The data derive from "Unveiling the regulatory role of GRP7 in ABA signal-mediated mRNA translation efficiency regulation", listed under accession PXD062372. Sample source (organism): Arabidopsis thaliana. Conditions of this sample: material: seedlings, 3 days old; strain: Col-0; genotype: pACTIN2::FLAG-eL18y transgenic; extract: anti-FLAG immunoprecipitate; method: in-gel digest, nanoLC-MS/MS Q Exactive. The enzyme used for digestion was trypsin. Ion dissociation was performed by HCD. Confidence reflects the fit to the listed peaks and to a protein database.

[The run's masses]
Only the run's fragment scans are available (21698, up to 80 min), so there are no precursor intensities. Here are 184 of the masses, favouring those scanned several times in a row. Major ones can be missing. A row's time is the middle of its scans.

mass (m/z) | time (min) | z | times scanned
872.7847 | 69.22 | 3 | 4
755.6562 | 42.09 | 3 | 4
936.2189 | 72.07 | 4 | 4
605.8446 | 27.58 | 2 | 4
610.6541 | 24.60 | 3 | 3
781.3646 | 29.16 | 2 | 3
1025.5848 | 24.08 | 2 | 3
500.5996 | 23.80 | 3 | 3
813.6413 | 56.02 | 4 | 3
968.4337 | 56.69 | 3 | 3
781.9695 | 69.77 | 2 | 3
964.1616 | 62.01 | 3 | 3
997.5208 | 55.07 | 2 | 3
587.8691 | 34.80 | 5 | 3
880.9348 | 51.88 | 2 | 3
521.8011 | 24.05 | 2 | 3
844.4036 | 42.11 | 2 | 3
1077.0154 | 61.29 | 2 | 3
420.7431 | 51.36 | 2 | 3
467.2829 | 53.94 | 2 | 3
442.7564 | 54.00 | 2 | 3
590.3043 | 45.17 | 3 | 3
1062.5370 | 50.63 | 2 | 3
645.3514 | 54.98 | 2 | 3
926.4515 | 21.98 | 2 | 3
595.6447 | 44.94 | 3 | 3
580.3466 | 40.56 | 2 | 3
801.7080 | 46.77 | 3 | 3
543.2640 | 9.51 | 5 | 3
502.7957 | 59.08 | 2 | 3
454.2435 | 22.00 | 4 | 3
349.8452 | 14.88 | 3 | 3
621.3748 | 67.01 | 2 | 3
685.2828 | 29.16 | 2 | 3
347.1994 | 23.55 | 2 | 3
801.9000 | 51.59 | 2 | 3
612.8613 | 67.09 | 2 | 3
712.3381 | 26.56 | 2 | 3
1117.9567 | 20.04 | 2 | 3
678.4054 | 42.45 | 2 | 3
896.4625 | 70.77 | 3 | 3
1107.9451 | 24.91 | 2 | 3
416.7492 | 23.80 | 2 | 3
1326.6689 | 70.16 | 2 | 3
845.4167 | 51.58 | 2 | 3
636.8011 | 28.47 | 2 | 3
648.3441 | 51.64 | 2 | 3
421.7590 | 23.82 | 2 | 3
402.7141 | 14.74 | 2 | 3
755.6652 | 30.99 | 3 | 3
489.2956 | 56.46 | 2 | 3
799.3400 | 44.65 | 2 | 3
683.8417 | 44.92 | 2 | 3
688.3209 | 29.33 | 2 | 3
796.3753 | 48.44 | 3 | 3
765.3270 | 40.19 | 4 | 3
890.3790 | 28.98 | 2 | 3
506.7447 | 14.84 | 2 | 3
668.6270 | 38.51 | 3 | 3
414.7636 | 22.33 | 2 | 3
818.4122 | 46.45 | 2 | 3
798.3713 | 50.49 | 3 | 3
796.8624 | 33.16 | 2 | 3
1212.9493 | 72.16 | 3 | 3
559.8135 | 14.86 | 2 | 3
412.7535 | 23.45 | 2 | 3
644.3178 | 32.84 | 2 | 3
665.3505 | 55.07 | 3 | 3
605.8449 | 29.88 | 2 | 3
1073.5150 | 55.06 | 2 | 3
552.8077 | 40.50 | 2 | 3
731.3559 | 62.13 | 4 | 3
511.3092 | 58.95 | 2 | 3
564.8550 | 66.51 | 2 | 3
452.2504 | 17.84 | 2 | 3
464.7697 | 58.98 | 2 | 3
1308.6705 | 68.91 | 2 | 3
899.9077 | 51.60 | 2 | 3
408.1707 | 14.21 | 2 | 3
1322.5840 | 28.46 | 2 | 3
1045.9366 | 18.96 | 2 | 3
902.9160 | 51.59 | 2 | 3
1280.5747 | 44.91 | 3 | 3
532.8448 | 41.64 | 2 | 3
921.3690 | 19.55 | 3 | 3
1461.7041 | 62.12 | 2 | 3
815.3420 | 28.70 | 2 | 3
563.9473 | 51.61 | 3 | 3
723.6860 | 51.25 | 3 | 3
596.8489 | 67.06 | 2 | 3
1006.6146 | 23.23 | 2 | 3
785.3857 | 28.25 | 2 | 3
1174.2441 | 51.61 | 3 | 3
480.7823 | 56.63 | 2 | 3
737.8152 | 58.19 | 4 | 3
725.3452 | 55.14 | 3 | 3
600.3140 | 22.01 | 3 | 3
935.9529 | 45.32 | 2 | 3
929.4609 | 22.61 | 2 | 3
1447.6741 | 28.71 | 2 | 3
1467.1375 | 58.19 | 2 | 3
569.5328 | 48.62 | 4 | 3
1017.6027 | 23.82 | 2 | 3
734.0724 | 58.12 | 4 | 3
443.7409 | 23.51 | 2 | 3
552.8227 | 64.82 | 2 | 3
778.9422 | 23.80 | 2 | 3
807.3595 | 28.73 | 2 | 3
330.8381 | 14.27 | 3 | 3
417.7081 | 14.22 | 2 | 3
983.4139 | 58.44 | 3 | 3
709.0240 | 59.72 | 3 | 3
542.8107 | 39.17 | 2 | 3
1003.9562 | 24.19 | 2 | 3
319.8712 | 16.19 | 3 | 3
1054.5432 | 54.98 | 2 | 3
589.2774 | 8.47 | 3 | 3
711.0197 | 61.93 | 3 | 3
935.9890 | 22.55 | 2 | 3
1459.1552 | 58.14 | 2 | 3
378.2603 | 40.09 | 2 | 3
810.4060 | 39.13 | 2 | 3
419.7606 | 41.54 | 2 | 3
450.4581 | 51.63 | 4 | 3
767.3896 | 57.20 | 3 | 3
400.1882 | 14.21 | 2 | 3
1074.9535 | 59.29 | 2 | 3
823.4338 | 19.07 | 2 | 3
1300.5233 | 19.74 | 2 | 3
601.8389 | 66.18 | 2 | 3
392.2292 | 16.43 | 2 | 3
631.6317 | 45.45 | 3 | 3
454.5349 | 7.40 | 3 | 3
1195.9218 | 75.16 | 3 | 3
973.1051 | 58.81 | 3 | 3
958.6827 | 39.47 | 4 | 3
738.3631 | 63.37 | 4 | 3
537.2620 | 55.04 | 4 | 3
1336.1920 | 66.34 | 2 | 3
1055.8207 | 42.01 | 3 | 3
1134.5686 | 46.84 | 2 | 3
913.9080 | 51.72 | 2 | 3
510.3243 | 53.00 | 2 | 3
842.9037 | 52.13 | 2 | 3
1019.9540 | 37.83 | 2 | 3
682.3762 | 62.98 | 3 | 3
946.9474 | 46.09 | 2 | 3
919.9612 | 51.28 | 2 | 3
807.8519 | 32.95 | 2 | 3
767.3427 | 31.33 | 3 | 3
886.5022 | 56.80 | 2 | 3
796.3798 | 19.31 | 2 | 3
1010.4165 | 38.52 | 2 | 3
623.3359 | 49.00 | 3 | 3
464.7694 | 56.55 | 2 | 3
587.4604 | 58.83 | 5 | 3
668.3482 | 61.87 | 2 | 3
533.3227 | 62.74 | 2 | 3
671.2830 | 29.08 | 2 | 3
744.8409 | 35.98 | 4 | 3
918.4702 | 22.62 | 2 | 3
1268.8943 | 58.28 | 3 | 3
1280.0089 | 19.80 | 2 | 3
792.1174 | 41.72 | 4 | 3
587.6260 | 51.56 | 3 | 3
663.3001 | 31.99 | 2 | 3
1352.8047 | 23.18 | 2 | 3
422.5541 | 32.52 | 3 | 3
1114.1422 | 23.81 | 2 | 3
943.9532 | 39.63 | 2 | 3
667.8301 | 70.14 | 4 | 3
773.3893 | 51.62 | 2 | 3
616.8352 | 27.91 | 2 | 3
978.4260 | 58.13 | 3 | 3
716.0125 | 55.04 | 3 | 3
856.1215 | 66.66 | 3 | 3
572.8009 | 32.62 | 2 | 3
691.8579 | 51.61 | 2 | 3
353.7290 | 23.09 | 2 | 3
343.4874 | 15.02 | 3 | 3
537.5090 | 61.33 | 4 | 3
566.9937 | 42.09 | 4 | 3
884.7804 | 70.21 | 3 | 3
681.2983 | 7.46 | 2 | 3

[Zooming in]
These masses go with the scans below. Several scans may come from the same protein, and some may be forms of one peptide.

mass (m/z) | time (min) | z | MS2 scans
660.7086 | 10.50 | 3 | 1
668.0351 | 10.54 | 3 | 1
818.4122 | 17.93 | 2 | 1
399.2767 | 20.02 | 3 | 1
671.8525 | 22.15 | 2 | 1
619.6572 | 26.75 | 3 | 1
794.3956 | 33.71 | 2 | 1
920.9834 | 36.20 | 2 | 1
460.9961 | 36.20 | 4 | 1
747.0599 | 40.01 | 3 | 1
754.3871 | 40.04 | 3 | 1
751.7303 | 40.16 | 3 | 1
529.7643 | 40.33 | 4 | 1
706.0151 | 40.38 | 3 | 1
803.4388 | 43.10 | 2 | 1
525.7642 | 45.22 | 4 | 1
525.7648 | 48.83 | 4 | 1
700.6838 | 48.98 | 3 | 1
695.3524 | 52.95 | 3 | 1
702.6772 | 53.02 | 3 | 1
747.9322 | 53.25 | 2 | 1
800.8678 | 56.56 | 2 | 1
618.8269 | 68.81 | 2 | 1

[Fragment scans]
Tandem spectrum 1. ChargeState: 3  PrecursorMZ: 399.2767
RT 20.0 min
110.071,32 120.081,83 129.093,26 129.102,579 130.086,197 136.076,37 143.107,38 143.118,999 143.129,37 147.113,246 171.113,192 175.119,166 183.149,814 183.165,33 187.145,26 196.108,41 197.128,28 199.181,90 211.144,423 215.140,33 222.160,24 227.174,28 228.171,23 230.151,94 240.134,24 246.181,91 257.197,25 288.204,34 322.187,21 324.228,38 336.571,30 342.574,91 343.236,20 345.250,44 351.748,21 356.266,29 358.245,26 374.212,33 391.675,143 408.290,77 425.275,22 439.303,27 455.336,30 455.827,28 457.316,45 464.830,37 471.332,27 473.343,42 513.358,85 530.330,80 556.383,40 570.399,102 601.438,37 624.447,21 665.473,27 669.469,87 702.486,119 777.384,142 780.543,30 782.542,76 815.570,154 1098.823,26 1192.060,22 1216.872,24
Proposed peptide: AVPLLTKKVVK (confidence 0.99)
Assigned peaks:
  143.12 a2
  129.10 y1-18
  147.11 y1
  130.09 y1-17
  171.11 b2
  815.57 y7
  702.49 y6
  246.18 y2
  342.57 y9^3
  513.36 y9^2
  408.29 y7^2
  457.32 int. TKKV
  345.25 y3
  473.34 y4
  324.23 int. PLL
  601.44 y5
  464.83 y8^2
  455.34 y4-18
  356.27 int. KKV
  455.83 y8-18^2
  471.33 int. LTKK
  358.25 int. TKK
  228.17 y2-18
  425.28 int. PLLT
  351.75 y6^2
  343.24 y6-17^2

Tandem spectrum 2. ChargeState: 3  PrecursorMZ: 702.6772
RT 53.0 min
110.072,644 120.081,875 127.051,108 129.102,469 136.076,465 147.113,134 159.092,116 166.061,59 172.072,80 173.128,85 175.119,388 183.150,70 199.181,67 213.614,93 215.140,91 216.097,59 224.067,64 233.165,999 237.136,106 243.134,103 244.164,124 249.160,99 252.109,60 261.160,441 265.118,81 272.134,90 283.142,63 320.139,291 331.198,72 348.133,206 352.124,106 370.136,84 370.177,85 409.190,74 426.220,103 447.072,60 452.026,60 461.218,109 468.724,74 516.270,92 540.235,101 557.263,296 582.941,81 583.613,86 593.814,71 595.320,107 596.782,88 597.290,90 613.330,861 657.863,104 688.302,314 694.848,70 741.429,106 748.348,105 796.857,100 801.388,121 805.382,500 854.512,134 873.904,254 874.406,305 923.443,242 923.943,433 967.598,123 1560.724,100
Proposed peptide: FIVHNTSELELLMMHNR, carrying a sodium ion in place of a proton (+21.982 Da) at an undetermined site (confidence 0.90)
Assigned peaks:
  233.17 a2
  120.08 imm. F
  110.07 imm. H
  805.38 y13^2
  261.16 b2
  923.94 y15^2 iso1
  175.12 y1
  688.30 y5
  874.41 y14^2 iso1
  557.26 y4
  873.90 y14^2
  923.44 y15^2
  801.39 y6
  237.14 int. VH
  748.35 y12^2
  243.13 int. LE
  426.22 y3
  540.24 y4-17
  796.86 y13-17^2
  213.61 y3^2
  215.14 int. LE-28
  272.13 y2-17
  596.78 b10^2
  265.12 int. E(na)L
  582.94 y14^3
  409.19 y3-17
  252.11 int. HN
  216.10 int. NT

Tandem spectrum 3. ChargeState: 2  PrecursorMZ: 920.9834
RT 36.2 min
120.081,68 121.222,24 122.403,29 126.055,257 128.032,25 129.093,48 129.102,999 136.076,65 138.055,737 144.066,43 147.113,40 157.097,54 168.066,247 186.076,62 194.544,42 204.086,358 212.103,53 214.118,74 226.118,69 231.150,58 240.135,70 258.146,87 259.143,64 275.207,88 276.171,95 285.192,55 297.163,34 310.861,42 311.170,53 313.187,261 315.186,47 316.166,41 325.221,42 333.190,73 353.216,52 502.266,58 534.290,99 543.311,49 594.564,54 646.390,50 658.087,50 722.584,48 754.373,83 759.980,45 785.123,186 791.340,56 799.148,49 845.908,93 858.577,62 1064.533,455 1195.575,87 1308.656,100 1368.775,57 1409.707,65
Proposed peptide: FKGVTLMPNVGYGSDKK (confidence 0.99)
Assigned peaks:
  129.10 y1-18
  1064.53 y10
  1308.66 y12
  534.29 y5
  276.17 b2
  275.21 y2
  1195.58 y11
  258.15 int. GVT
  754.37 y7
  333.19 b3
  240.14 int. GVT-18
  120.08 imm. F
  136.08 imm. Y
  1409.71 y13
  259.14 b2-17
  285.19 int. KGV
  311.17 int. PNV
  646.39 b6
  316.17 b3-17
  147.11 y1

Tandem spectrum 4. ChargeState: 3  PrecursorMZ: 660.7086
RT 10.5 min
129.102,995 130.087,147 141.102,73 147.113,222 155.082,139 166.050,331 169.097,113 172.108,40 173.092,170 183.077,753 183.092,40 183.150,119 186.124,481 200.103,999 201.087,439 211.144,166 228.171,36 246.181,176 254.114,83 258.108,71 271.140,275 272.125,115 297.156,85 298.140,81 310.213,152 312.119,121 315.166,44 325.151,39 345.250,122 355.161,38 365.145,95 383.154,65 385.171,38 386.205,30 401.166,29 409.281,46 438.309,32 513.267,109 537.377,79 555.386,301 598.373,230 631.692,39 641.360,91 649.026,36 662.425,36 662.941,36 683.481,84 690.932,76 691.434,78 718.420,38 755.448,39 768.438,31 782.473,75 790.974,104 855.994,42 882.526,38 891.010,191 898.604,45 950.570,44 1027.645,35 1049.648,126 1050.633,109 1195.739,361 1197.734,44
Proposed peptide: AQAEAEGKPAESKKPIVVK (confidence 0.99)
Assigned peaks:
  200.10 b2
  129.10 y1-18
  183.08 b2-17
  186.12 int. GK
  201.09 int. AE
  1195.74 y11
  555.39 y5
  271.14 b3
  598.37 y11^2
  147.11 y1
  891.01 y17^2
  246.18 y2
  173.09 int. AE-28
  211.14 int. PI
  310.21 int. PIV
  130.09 y1-17
  345.25 y3
  183.15 int. PI-28
  272.13 int. AEA
  169.10 int. PA
  513.27 int. PAESK
  790.97 y15^2
  641.36 int. PAESKK
  297.16 int. EGK-18
  683.48 y6
  254.11 b3-17
  298.14 int. PAE
  691.43 y13^2 iso1
  690.93 y13^2
  141.10 int. PA-28
  258.11 int. AEG
  383.15 b4-17
  409.28 int. PIVV
  898.60 y8
  315.17 int. EGK
  172.11 a2
  755.45 y14^2
  385.17 int. PAES
  228.17 y2-18
  662.43 y12^2
  1027.65 y9
  438.31 int. KPIV
  386.21 int. AEGK
  401.17 int. AEAE

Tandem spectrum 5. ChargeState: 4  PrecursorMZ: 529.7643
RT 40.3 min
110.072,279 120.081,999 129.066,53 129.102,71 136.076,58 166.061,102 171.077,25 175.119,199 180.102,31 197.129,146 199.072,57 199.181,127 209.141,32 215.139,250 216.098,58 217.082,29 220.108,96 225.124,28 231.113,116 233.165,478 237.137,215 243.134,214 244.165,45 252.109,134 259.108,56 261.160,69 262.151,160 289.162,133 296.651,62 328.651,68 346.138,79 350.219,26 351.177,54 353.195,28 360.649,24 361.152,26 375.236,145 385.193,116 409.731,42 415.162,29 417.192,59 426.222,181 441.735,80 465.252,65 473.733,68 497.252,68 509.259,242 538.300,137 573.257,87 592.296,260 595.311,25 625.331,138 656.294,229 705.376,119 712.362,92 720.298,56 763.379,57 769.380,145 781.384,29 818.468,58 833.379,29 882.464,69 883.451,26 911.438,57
Against scan 2, this peptide measures about 10.02 Da heavier. Recurring here: scan 2's b2, y1 and y3.
Proposed peptide: FIVHNTSELELLM(ox)M(ox)HNR (confidence 0.99)
Assigned peaks:
  120.08 imm. F
  233.17 a2
  110.07 imm. H
  509.26 y4-64
  656.29 y5-64
  175.12 y1
  426.22 y3
  769.38 y6-64
  289.16 y2
  385.19 y6-64^2
  573.26 y4
  441.74 y7-64^2
  882.46 y7-64
  261.16 b2
  473.73 y7^2
  328.65 y5-64^2
  417.19 y6^2
  911.44 b8-17
  720.30 y5
  351.18 int. VHN
  833.38 y6
  350.22 int. IVH
  360.65 y5^2

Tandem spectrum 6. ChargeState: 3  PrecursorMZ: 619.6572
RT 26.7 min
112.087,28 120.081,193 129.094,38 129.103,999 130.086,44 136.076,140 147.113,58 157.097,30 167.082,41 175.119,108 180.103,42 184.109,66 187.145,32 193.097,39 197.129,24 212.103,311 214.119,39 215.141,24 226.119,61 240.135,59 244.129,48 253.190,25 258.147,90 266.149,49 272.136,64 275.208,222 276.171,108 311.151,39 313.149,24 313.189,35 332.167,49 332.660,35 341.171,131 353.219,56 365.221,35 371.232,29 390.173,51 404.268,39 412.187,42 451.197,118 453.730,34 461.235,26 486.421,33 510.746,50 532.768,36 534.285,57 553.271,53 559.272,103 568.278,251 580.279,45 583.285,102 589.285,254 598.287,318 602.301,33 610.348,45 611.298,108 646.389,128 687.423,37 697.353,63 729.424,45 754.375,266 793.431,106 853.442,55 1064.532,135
Relative to scan 3, this peptide measures about 16.00 Da heavier. Shared peaks include that scan's b2, b6, y1, y2, y5, y7 and y10.
Proposed peptide: FKGVTLM(ox)PNVGYGSDKK (confidence 0.99)
Assigned peaks:
  129.10 y1-18
  754.38 y7
  275.21 y2
  120.08 imm. F
  136.08 imm. Y
  1064.53 y10
  646.39 b6
  276.17 b2
  793.43 b7
  258.15 int. GVT
  697.35 y6
  240.14 int. GVT-18
  147.11 y1
  534.29 y5
  853.44 y8
  130.09 y1-17
  532.77 y10^2
  371.23 int. GVTL

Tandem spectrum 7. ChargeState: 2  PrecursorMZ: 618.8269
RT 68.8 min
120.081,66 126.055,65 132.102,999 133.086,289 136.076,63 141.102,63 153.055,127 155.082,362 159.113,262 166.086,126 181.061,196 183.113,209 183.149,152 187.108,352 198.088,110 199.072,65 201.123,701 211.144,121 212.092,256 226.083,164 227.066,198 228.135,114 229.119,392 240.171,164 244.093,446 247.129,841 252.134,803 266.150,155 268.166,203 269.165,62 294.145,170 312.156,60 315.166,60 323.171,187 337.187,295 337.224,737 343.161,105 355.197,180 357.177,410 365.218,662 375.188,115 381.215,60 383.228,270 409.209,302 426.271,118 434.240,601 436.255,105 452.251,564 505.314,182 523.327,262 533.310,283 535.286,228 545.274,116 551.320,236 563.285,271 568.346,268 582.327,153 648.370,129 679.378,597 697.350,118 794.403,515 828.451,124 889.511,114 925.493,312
Proposed peptide: (pyro)-QSLPPGLSVQDL (confidence 0.99)
Assigned peaks:
  132.10 y1
  247.13 y2
  252.13 int. PPG
  365.22 int. LPPG
  452.25 int. PPGLS
  357.18 y3-18
  229.12 y2-18
  925.49 y9
  409.21 b4
  563.29 b6
  551.32 int. PPGLSV
  535.29 a6
  268.17 int. PGL
  181.06 b2-18
  355.20 int. PGLS
  294.15 b3-18
  582.33 int. PGLSVQ
  828.45 y8
  545.27 b6-18
  375.19 y3
  343.16 int. VQD
  199.07 b2
  312.16 b3
  315.17 int. SVQ
  381.22 a4

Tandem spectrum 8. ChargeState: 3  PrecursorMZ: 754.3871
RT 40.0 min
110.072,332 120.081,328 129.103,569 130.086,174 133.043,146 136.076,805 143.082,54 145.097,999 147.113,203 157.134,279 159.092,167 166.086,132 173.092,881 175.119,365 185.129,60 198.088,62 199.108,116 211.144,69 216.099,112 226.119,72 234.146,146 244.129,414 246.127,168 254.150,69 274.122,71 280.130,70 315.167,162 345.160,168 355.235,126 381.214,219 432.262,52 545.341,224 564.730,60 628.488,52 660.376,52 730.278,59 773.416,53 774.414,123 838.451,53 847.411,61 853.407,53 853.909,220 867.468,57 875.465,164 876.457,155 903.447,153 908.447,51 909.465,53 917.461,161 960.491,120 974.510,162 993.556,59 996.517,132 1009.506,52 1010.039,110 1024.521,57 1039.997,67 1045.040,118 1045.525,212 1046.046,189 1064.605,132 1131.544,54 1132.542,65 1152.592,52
Proposed peptide: TAAALC(cam)LTTVKNEDKLEFSK, carrying a sodium ion in place of a proton (+21.982 Da) at an undetermined site (confidence 0.90)
Assigned peaks:
  145.10 a2
  173.09 b2
  129.10 y1-18
  244.13 b3
  120.08 imm. F
  381.21 y3
  147.11 y1
  130.09 y1-17
  345.16 int. ALC(cam)
  315.17 b4
  917.46 y15^2
  876.46 b16^2
  133.04 imm. C(cam)
  234.15 y2
  1045.04 y18^2
  226.12 b3-18
  1132.54 y9 iso1
  1131.54 y9
  1009.51 y17^2
  908.45 y15-18^2

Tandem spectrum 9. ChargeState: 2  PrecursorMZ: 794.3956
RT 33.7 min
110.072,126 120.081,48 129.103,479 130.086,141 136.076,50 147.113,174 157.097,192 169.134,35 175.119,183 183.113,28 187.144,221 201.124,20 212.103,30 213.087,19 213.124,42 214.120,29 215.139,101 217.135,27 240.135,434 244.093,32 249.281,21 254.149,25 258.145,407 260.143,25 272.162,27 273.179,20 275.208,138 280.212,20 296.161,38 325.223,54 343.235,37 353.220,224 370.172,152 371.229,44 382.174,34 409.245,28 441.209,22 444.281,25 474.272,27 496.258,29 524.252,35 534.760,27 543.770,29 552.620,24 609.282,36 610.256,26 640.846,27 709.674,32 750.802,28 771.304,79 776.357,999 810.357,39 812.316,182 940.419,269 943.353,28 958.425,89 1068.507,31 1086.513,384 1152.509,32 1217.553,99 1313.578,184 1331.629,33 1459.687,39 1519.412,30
Proposed peptide: GVTLMPNVGYGSDKK, carrying a sodium ion in place of a proton (+21.982 Da) at an undetermined site (confidence 0.90)
Assigned peaks:
  776.36 y7
  129.10 a2
  240.14 b3-18
  258.15 b3
  1086.51 y10
  353.22 b4-18
  187.14 int. TL-28
  157.10 b2
  1313.58 b13
  147.11 y1
  130.09 y1-17
  275.21 y2
  215.14 int. TL
  1217.55 y11
  136.08 imm. Y
  371.23 b4
  343.24 a4
  609.28 y11^2
  1068.51 y10-18
  212.10 int. PN
  214.12 int. NV
  183.11 int. VT-18
  534.76 y10-18^2
  201.12 int. VT

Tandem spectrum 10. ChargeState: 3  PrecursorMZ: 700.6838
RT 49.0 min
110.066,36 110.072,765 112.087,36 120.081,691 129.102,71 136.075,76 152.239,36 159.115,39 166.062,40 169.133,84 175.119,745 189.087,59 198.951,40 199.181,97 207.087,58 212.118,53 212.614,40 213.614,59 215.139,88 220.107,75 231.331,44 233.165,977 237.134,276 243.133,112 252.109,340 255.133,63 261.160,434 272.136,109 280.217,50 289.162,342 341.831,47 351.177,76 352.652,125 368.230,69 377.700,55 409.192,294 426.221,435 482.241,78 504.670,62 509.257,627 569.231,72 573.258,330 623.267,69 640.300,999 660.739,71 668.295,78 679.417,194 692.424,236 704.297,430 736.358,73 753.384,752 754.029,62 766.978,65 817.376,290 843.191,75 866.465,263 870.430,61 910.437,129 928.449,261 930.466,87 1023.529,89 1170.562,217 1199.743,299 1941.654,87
Compared with scan 5, this peptide measures about 16.00 Da lighter. The peaks in common include scan 5's b2, y1, y2, y3 and y4. Shifted by that mass, divided by the ion's charge: that scan's y5 to 704.30, y5^2 to 352.65, y6 to 817.38, y6^2 to 409.19.
Proposed peptide: FIVHNTSELELLMM(ox)HNR (confidence 0.95)
Assigned peaks:
  640.30 y5-64
  233.17 a2
  110.07 imm. H
  753.38 y6-64
  175.12 y1
  120.08 imm. F
  509.26 y4-64
  426.22 y3
  261.16 b2
  704.30 y5
  289.16 y2
  252.11 int. HN
  573.26 y4
  409.19 y6^2
  817.38 y6
  237.13 int. VH
  866.47 y7-64
  928.45 b8
  910.44 b8-18
  352.65 y5^2
  243.13 int. EL
  272.14 y2-17
  1023.53 b9-18
  215.14 int. EL-28
  930.47 y7
  351.18 int. VHN
  736.36 y12-18^2
  189.09 int. TS
  213.61 y3^2
  112.09 imm. R-17

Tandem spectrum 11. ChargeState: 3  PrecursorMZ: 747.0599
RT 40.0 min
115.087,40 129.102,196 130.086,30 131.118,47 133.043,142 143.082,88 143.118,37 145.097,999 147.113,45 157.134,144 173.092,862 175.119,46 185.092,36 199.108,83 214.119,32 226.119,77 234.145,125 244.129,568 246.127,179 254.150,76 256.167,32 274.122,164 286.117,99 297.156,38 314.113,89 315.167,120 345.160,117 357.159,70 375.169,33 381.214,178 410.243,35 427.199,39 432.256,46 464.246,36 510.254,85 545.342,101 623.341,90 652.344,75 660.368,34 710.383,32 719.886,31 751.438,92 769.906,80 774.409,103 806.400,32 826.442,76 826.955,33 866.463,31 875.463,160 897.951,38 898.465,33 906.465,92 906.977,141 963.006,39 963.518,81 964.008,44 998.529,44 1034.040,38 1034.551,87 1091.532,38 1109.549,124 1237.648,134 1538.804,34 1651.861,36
Relative to scan 8, the neutral mass is about 21.98 Da lighter. Recurring here: that scan's b2, b3, b4, y1, y2 and y3. Moved by the same mass, divided by the ion's charge: scan 8's y9 to 1109.55, y15^2 to 906.47, y17^2 to 998.53, y18^2 to 1034.04.
Proposed peptide: TAAALC(cam)LTTVKNEDKLEFSK (confidence 0.99)
Assigned peaks:
  145.10 a2
  173.09 b2
  244.13 b3
  129.10 y1-18
  246.13 int. LC(cam)-28
  381.21 y3
  274.12 int. LC(cam)
  133.04 imm. C(cam)
  1237.65 y10
  234.15 y2
  1109.55 y9
  315.17 b4
  345.16 int. ALC(cam)
  906.47 y15^2
  751.44 y6
  623.34 y5
  143.08 int. AA
  1034.55 y18^2 iso1
  510.25 y4
  769.91 y13^2
  226.12 b3-18
  826.44 y14^2
  357.16 int. C(cam)LT-18
  147.11 y1
  998.53 y17^2
  115.09 int. AA-28
  963.01 y16^2
  297.16 b4-18
  1034.04 y18^2
  1091.53 y9-18
  897.95 y15-17^2
  410.24 b5-18
  1538.80 y13
  375.17 int. C(cam)LT
  710.38 y12-18^2
  256.17 int. AAL
  214.12 int. AAA
  866.46 y7
  130.09 y1-17

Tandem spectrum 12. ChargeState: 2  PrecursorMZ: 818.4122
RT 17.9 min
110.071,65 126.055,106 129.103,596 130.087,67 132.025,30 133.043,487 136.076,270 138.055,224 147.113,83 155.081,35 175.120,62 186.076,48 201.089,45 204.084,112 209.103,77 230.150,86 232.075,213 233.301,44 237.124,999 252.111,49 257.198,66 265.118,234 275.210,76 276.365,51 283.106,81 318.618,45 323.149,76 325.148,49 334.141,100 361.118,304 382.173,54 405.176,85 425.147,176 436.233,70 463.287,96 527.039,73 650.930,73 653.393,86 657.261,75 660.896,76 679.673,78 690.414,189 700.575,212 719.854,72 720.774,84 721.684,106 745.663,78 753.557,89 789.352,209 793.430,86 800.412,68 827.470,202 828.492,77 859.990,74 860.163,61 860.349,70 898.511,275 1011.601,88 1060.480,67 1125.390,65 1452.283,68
Proposed peptide: TYC(cam)AEIAHNISTKK (confidence 0.99)
Assigned peaks:
  237.12 a2
  129.10 y1-18
  133.04 imm. C(cam)
  361.12 int. C(cam)AE
  898.51 y8
  136.08 imm. Y
  265.12 b2
  827.47 y7
  690.41 y6
  425.15 b3
  463.29 y4
  1011.60 y9
  147.11 y1
  275.21 y2
  323.15 int. AHN
  436.23 int. IAHN
  130.09 y1-17
  257.20 y2-18
  110.07 imm. H

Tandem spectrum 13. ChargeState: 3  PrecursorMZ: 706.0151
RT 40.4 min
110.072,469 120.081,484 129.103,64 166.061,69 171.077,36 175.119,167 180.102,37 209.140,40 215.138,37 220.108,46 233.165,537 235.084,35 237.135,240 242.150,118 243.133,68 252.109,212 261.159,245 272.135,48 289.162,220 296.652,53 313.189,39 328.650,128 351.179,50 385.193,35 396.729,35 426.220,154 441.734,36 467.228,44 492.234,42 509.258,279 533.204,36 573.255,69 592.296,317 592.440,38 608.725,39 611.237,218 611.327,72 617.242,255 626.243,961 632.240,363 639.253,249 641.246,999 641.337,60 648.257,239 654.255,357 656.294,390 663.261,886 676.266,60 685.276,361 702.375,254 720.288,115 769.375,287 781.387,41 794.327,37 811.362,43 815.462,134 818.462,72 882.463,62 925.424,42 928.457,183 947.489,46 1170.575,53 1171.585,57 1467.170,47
The same neutral mass as scan 5, at another charge and at about the same time. The peaks in common include that scan's b2, y1, y2, y3, y4 and y5.
Proposed peptide: FIVHNTSELELLM(ox)M(ox)HNR (confidence 0.99)
Assigned peaks:
  233.17 a2
  120.08 imm. F
  110.07 imm. H
  656.29 y5-64
  769.38 y6-64
  509.26 y4-64
  261.16 b2
  289.16 y2
  928.46 b8
  175.12 y1
  426.22 y3
  720.29 y5
  611.33 b5
  573.26 y4
  882.46 y7-64
  1171.59 b10 iso1
  1170.58 b10
  351.18 int. VHN
  272.14 y2-17
  781.39 b7-18

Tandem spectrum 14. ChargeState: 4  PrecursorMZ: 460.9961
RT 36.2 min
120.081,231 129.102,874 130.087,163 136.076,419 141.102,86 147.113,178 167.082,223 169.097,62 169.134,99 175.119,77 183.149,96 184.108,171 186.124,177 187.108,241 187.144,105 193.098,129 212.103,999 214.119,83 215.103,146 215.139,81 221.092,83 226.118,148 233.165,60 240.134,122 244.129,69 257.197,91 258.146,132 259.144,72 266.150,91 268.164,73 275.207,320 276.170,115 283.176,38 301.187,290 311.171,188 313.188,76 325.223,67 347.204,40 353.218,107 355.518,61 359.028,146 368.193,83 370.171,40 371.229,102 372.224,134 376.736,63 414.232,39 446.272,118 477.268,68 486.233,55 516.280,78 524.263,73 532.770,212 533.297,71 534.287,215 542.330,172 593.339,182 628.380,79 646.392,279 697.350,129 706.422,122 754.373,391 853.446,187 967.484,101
Same neutral mass as scan 3, at another charge and at about the same time. Shared peaks include scan 3's b2, b6, y1, y2, y5 and y7.
Proposed peptide: FKGVTLMPNVGYGSDKK (confidence 0.99)
Assigned peaks:
  129.10 y1-18
  136.08 imm. Y
  754.37 y7
  275.21 y2
  646.39 b6
  187.11 y3-17^2
  120.08 imm. F
  534.29 y5
  532.77 y10^2
  311.17 int. PNV
  853.45 y8
  147.11 y1
  130.09 y1-17
  372.22 y3-18
  258.15 int. GVT
  697.35 y6
  240.13 int. GVT-18
  276.17 b2
  371.23 int. GVTL
  967.48 y9
  257.20 y2-18
  368.19 int. PNVG
  628.38 b6-18
  516.28 b5-17
  524.26 y10-17^2
  259.14 b2-17
  477.27 y4
  355.52 y10^3
Probable co-eluting peptide: DVIFVATR [z=2] - y1 175.12, b2 215.10, y3 347.20, y4 446.27, y5 593.34, y6 706.42

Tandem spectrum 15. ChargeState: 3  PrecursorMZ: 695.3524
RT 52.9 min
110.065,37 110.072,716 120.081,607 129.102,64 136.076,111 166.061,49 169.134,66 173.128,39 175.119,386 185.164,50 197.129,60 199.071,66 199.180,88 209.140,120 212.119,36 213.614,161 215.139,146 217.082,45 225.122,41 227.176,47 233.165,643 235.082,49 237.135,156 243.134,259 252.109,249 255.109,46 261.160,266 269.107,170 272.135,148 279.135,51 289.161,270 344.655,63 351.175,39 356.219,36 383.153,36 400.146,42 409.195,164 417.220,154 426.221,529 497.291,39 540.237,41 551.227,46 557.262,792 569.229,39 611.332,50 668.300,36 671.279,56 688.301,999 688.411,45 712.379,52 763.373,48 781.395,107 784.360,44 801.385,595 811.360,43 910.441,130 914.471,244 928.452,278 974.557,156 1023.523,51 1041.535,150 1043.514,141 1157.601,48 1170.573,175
Against scan 10, this peptide measures about 15.99 Da lighter. Recurring here: scan 10's b2, b8, y1, y2, y3 and y3^2. Moved by the same mass, divided by the ion's charge: scan 10's y4 to 557.26, y5 to 688.30, y5^2 to 344.66, y6 to 801.39, y7 to 914.47.
Proposed peptide: FIVHNTSELELLMMHNR (confidence 0.99)
Assigned peaks:
  688.30 y5
  557.26 y4
  110.07 imm. H
  233.17 a2
  120.08 imm. F
  801.39 y6
  426.22 y3
  175.12 y1
  928.45 b8
  289.16 y2
  261.16 b2
  243.13 int. EL
  252.11 int. HN
  914.47 y7
  1170.57 b10
  269.11 int. MH
  409.20 y3-17
  213.61 y3^2
  237.14 int. VH
  1041.54 b9
  272.14 y2-17
  215.14 int. EL-28
  1043.51 y8
  910.44 b8-18
  209.14 int. VH-28
  781.40 b7-18
  199.18 int. LL-28
  199.07 int. SE-18
  344.66 y5^2
  671.28 y5-17
  712.38 b6
  1023.52 b9-18
  279.14 y4^2
  611.33 b5
  227.18 int. LL
  217.08 int. SE
  784.36 y6-17
  400.15 int. MMH
  540.24 y4-17
  225.12 int. EL-18
  497.29 b4
  351.18 int. VHN
  383.15 int. MHN
  356.22 int. LEL

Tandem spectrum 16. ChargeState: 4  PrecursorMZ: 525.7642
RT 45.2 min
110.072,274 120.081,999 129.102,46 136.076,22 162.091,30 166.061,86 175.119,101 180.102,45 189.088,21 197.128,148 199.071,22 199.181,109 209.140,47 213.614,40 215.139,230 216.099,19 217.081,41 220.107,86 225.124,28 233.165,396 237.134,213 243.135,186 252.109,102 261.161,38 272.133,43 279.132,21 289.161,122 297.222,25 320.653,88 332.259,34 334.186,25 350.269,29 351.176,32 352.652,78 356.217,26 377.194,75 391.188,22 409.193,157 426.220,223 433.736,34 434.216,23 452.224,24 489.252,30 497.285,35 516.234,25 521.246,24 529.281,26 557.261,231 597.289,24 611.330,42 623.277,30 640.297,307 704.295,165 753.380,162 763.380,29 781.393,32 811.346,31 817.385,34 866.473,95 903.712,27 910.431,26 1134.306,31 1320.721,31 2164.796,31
Same neutral mass as scan 10, in a different charge state, but 4 min earlier. A modification may sit on another residue here, which would move the fragments between the two sites. Recurring here: that scan's y1, y2, y3, y3^2, y5, y5^2, y6 and y6^2.
Proposed peptide: FIVHNTSELELLM(ox)MHNR (confidence 0.99)
Assigned peaks:
  120.08 imm. F
  233.17 a2
  640.30 y5-64
  110.07 imm. H
  557.26 y4
  215.14 int. EL-28
  426.22 y3
  237.13 int. VH
  243.14 int. EL
  704.30 y5
  753.38 y6-64
  409.19 y6^2
  289.16 y2
  252.11 int. HN
  175.12 y1
  320.65 y5-64^2
  352.65 y5^2
  377.19 y6-64^2
  209.14 int. VH-28
  272.13 y2-17
  611.33 b5
  217.08 int. SE
  213.61 y3^2
  261.16 b2
  497.29 b4
  817.39 y6
  781.39 b7-18
  351.18 int. VHN
  225.12 int. EL-18
  356.22 int. LEL
  521.25 y8-18^2
  452.22 int. VHNT
  199.07 int. SE-18
  279.13 y4^2
  189.09 int. TS
  216.10 int. NT

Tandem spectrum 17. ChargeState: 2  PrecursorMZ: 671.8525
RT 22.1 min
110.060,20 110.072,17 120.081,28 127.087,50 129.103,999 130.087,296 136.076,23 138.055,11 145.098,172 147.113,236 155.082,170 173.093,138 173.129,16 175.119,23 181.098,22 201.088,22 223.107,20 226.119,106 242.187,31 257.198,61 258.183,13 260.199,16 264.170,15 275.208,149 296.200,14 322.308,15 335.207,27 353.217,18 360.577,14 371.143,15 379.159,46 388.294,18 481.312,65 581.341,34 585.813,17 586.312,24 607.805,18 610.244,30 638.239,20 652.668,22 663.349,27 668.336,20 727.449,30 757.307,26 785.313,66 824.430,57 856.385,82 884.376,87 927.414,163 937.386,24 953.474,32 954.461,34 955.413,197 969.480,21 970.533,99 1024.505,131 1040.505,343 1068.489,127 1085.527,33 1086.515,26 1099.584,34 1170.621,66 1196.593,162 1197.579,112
Proposed peptide: ATAENEFVALKK + a sodium ion in place of a proton (+21.982 Da) (site open) (confidence 0.90)
Assigned peaks:
  129.10 y1-18
  1040.51 a10
  130.09 y1-17
  147.11 y1
  955.41 b9
  145.10 a2
  155.08 b2-18
  927.41 a9
  1196.59 b11
  275.21 y2
  173.09 b2
  1068.49 b10
  226.12 b3-18
  970.53 y8
  884.38 b8
  856.39 a8
  785.31 b7
  1170.62 y10
  257.20 y2-18
  1099.58 y9
  242.19 int. LK
  610.24 a6
  120.08 imm. F
  663.35 parent-17^2
  586.31 y10^2 iso1
  201.09 int. AE
  638.24 b6
  388.29 y3
  585.81 y10^2
  258.18 y2-17

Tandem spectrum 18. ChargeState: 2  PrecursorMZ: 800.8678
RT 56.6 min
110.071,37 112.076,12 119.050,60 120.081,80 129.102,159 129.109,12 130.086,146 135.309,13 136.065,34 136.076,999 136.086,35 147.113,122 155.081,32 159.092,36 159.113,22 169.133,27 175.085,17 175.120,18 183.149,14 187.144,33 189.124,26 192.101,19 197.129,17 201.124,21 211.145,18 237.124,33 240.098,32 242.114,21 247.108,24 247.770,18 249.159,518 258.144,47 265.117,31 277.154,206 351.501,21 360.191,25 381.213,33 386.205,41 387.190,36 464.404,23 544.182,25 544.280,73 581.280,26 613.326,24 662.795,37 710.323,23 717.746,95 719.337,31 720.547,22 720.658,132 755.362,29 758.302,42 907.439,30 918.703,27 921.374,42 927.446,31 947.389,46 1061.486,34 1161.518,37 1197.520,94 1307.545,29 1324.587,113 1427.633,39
Proposed peptide: YLYTLC(cam)VFDQEK + a sodium ion in place of a proton (+21.982 Da) (site open) (confidence 0.90)
Assigned peaks:
  136.08 imm. Y
  249.16 a2
  277.15 b2
  129.10 y1-18
  130.09 y1-17
  147.11 y1
  1324.59 y10
  1197.52 b9
  120.08 imm. F
  258.14 y2-18
  947.39 y7
  386.21 y3-18
  662.80 y10^2
  1161.52 y9
  387.19 y3-17
  237.12 int. YT-28
  719.34 y11^2
  265.12 int. YT
  1307.55 y10-17
  544.18 int. C(cam)VFD(na)
  247.11 int. YT-18

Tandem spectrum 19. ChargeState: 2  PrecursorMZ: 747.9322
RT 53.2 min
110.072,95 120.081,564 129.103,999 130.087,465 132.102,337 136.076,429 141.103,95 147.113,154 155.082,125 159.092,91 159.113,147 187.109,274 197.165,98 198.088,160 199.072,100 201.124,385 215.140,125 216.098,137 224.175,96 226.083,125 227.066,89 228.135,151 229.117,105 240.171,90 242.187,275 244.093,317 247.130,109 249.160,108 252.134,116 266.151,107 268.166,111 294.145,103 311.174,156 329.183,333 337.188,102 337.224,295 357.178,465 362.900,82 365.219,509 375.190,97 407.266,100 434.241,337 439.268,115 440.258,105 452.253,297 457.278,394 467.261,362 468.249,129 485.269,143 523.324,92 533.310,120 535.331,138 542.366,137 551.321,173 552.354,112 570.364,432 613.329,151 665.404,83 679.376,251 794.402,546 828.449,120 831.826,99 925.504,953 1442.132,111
Relative to scan 7, this peptide measures about 258.21 Da heavier. The peaks in common include that scan's y1, y2, y3, y8 and y9. Shifted by that mass: scan 7's b2 to 457.28 (b4 here), b3 to 570.36 (b5 here).
Proposed peptide: LKQSLPPGLSVQDL (confidence 0.99)
Assigned peaks:
  925.50 y9
  365.22 int. LPPG
  357.18 y3-18
  570.36 b5
  457.28 b4
  132.10 y1
  329.18 int. QSL
  452.25 int. PPGLS
  242.19 b2
  551.32 int. PPGLSV
  311.17 int. QSL-18
  542.37 a5
  828.45 y8
  252.13 int. PPG
  439.27 b4-18
  552.35 b5-18
  268.17 int. PGL
  247.13 y2
  229.12 y2-18
  375.19 y3
  224.18 b2-18

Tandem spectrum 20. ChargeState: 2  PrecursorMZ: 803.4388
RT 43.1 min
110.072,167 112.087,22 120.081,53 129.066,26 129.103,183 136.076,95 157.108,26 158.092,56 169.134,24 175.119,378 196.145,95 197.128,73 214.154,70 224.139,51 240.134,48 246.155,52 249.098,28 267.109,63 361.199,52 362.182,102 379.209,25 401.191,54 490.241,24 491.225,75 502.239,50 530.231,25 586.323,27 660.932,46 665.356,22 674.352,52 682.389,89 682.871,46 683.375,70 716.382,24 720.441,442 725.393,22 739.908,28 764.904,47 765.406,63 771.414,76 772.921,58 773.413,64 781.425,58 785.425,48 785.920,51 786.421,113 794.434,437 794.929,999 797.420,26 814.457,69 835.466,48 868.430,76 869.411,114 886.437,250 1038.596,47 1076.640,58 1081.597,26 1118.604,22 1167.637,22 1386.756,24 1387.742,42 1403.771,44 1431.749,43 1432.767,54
Proposed peptide: QIHEIKDFLLTAR with a sodium ion in place of a proton (+21.982 Da); the site is not settled (confidence 0.90)
Assigned peaks:
  794.93 parent-17^2
  720.44 y6
  794.43 parent-18^2
  175.12 y1
  886.44 b7
  110.07 imm. H
  869.41 b7-17
  362.18 b3-17
  868.43 b7-18
  771.41 b6
  214.15 a2
  683.38 y11^2 iso1
  1076.64 y9
  158.09 y1-17
  120.08 imm. F
  674.35 y11-17^2
  361.20 b3-18
  246.16 y2
  224.14 b2-18
  502.24 a4
  835.47 y7
  682.87 y11^2
  1403.77 a12
  1431.75 b12
  157.11 y1-18
  530.23 b4
  379.21 b3
  716.38 b12^2
  112.09 imm. R-17

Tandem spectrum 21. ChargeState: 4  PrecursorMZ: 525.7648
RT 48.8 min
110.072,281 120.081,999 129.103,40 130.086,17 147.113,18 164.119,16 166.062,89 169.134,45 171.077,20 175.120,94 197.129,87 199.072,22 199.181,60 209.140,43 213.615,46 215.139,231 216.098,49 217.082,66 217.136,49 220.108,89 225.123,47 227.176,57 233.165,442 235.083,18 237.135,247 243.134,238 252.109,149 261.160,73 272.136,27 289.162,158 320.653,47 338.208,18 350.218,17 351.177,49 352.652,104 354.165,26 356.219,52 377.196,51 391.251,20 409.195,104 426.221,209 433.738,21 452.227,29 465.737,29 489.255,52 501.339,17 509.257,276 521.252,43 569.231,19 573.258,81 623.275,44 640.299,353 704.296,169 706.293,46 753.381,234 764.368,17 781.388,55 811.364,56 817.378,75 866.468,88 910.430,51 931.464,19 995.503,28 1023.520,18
Same neutral mass as scan 10, at another charge and at about the same time. The peaks in common include scan 10's y2, y3, y3^2, y4, y5, y5^2, y6 and y6^2.
Proposed peptide: FIVHNTSELELLMM(ox)HNR (confidence 0.95); FIVHNTSELELLM(ox)MHNR (confidence 0.05)
The peaks do not settle the modification site.
Assigned peaks, taking the likeliest candidate:
  120.08 imm. F
  233.17 a2
  640.30 y5-64
  110.07 imm. H
  509.26 y4-64
  237.14 int. VH
  243.13 int. EL
  753.38 y6-64
  215.14 int. EL-28
  426.22 y3
  704.30 y5
  289.16 y2
  252.11 int. HN
  352.65 y5^2
  409.20 y6^2
  175.12 y1
  866.47 y7-64
  573.26 y4
  817.38 y6
  261.16 b2
  217.08 int. SE
  199.18 int. LL-28
  227.18 int. LL
  356.22 int. LEL
  910.43 b8-18
  377.20 y6-64^2
  351.18 int. VHN
  216.10 int. NT
  320.65 y5-64^2
  225.12 int. EL-18
  213.62 y3^2
  209.14 int. VH-28
  465.74 y7^2
  452.23 int. VHNT
  272.14 y2-17
  199.07 int. SE-18
  433.74 y7-64^2
  338.21 int. LEL-18
  1023.52 b9-18
  350.22 int. IVH

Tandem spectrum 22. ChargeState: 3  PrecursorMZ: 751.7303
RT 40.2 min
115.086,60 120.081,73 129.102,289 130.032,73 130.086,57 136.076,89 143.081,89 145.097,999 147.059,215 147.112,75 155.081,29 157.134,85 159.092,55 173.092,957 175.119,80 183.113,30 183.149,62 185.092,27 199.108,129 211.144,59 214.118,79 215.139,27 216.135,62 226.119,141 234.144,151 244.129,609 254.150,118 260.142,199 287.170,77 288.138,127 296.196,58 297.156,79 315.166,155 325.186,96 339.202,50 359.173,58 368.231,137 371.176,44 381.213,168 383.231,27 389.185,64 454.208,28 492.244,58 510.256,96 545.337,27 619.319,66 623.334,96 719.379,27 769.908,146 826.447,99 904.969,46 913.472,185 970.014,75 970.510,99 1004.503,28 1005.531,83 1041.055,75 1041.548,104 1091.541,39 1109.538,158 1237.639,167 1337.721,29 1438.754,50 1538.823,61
Against scan 11, the neutral mass is about 14.01 Da heavier. Shared peaks include scan 11's y2, y3, y4, y5, y9, y10, y13^2 and y14^2. Moved by the same mass, divided by the ion's charge: that scan's y15^2 to 913.47, y16^2 to 970.01, y17^2 to 1005.53, y18^2 to 1041.06.
Proposed peptide: TAAALC(pam)LTTVKNEDKLEFSK (confidence 0.90)
Assigned peaks:
  145.10 a2
  173.09 b2
  244.13 b3
  129.10 y1-18
  260.14 int. LC(pam)-28
  913.47 y15^2
  381.21 y3
  1237.64 y10
  1109.54 y9
  315.17 b4
  234.14 y2
  769.91 y13^2
  226.12 b3-18
  288.14 int. LC(pam)
  1041.55 y18^2 iso1
  970.51 y16^2 iso1
  826.45 y14^2
  623.33 y5
  510.26 y4
  143.08 int. AA
  1005.53 y17^2
  214.12 int. AAA
  297.16 b4-18
  287.17 a4
  147.11 y1
  970.01 y16^2
  1041.06 y18^2
  120.08 imm. F
  619.32 y10^2
  389.19 int. C(pam)LT
  216.14 a3
  115.09 int. AA-28
  359.17 int. ALC(pam)
  492.24 y4-18
  130.09 y1-17
  371.18 int. C(pam)LT-18
  1091.54 y9-18
  155.08 b2-18
  215.14 int. LT
  719.38 y12^2

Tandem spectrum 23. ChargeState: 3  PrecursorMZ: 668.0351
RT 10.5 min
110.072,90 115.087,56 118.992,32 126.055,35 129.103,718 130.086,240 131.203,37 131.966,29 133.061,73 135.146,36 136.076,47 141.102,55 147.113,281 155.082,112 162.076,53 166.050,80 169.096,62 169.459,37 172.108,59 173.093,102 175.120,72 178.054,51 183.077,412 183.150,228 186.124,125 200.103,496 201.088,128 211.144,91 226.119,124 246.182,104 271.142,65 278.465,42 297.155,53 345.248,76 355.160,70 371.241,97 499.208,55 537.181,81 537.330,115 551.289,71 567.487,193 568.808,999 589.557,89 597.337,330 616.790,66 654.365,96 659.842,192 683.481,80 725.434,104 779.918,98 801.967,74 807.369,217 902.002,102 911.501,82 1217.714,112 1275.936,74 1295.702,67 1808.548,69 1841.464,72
Proposed peptide: AQAEAEGKPAESKKPIVVK with a sodium ion in place of a proton (+21.982 Da) (unlocalised) (confidence 0.40)
Assigned peaks:
  129.10 y1-18
  200.10 b2
  183.08 b2-17
  147.11 y1
  130.09 y1-17
  1217.71 y11
  246.18 y2
  902.00 y17^2
  683.48 y6
  345.25 y3
  801.97 y15^2
  271.14 b3
  172.11 a2

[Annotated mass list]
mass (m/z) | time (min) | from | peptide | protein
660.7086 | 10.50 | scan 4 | AQAEAEGKPAESKKPIVVK | RPL7AB
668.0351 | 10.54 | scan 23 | AQAEAEGKPAESKKPIVVK with a sodium ion in place of a proton (+21.982 Da); the site is not settled (only a guess) | RPL7AB, if the peptide is right
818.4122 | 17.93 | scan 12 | TYC(cam)AEIAHNISTKK | RPL32B
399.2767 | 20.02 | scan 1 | AVPLLTKKVVK | RPL32B (or a close relative)
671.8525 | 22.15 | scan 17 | ATAENEFVALKK with a sodium ion in place of a proton (+21.982 Da) (unlocalised) | -
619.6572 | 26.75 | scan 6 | FKGVTLM(ox)PNVGYGSDKK | RPL32B (or a close relative)
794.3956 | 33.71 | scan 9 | GVTLMPNVGYGSDKK and a sodium ion in place of a proton (+21.982 Da), position not fixed by the fragments | RPL32B (or a close relative)
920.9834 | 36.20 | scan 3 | FKGVTLMPNVGYGSDKK | RPL32B (or a close relative)
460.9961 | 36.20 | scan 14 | FKGVTLMPNVGYGSDKK | RPL32B (or a close relative)
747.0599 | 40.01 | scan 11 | TAAALC(cam)LTTVKNEDKLEFSK | RPL7AB
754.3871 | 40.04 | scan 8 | TAAALC(cam)LTTVKNEDKLEFSK plus a sodium ion in place of a proton (+21.982 Da), site not determined | RPL7AB
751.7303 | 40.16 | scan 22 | TAAALC(pam)LTTVKNEDKLEFSK | RPL7AB
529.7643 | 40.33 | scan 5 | FIVHNTSELELLM(ox)M(ox)HNR | RPL32B
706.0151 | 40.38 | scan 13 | FIVHNTSELELLM(ox)M(ox)HNR | RPL32B
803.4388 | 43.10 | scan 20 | QIHEIKDFLLTAR with a sodium ion in place of a proton (+21.982 Da) (unlocalised) | RPL38A
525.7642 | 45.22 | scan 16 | FIVHNTSELELLM(ox)MHNR | RPL32B
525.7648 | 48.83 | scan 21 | FIVHNTSELELLMM(ox)HNR (site uncertain) | RPL32B
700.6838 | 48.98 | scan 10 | FIVHNTSELELLMM(ox)HNR | RPL32B
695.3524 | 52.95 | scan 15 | FIVHNTSELELLMMHNR | RPL32B
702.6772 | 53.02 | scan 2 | FIVHNTSELELLMMHNR + a sodium ion in place of a proton (+21.982 Da) (site open) | RPL32B
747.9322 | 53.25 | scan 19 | LKQSLPPGLSVQDL | RPL38A
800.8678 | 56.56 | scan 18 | YLYTLC(cam)VFDQEK plus a sodium ion in place of a proton (+21.982 Da), site not determined | RPL38A
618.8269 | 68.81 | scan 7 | (pyro)-QSLPPGLSVQDL | RPL38A

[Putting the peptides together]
- Scans 1, 2, 3, 5, 6, 9, 10, 12, 13, 14, 15, 16 and 21: 5 peptides of Large ribosomal subunit protein eL32y (RPL32B, Q9FHG2). These scans cover residues 2-12, 47-63 and 75-105 of its 133 residues. 3 of the peptides could also come from a close relative.
- Scans 4, 8, 11 and 22: 2 peptides of Large ribosomal subunit protein eL8y (RPL7AB, Q9LZH9). These scans cover residues 109-127 and 188-207 of its 256 residues. Scan 23 may belong here too.
- Scans 7, 18, 19 and 20: 4 peptides of Large ribosomal subunit protein eL38z/eL38y (RPL38A, O22860). These scans cover residues 4-16, 41-52 and 56-69 of its 69 residues.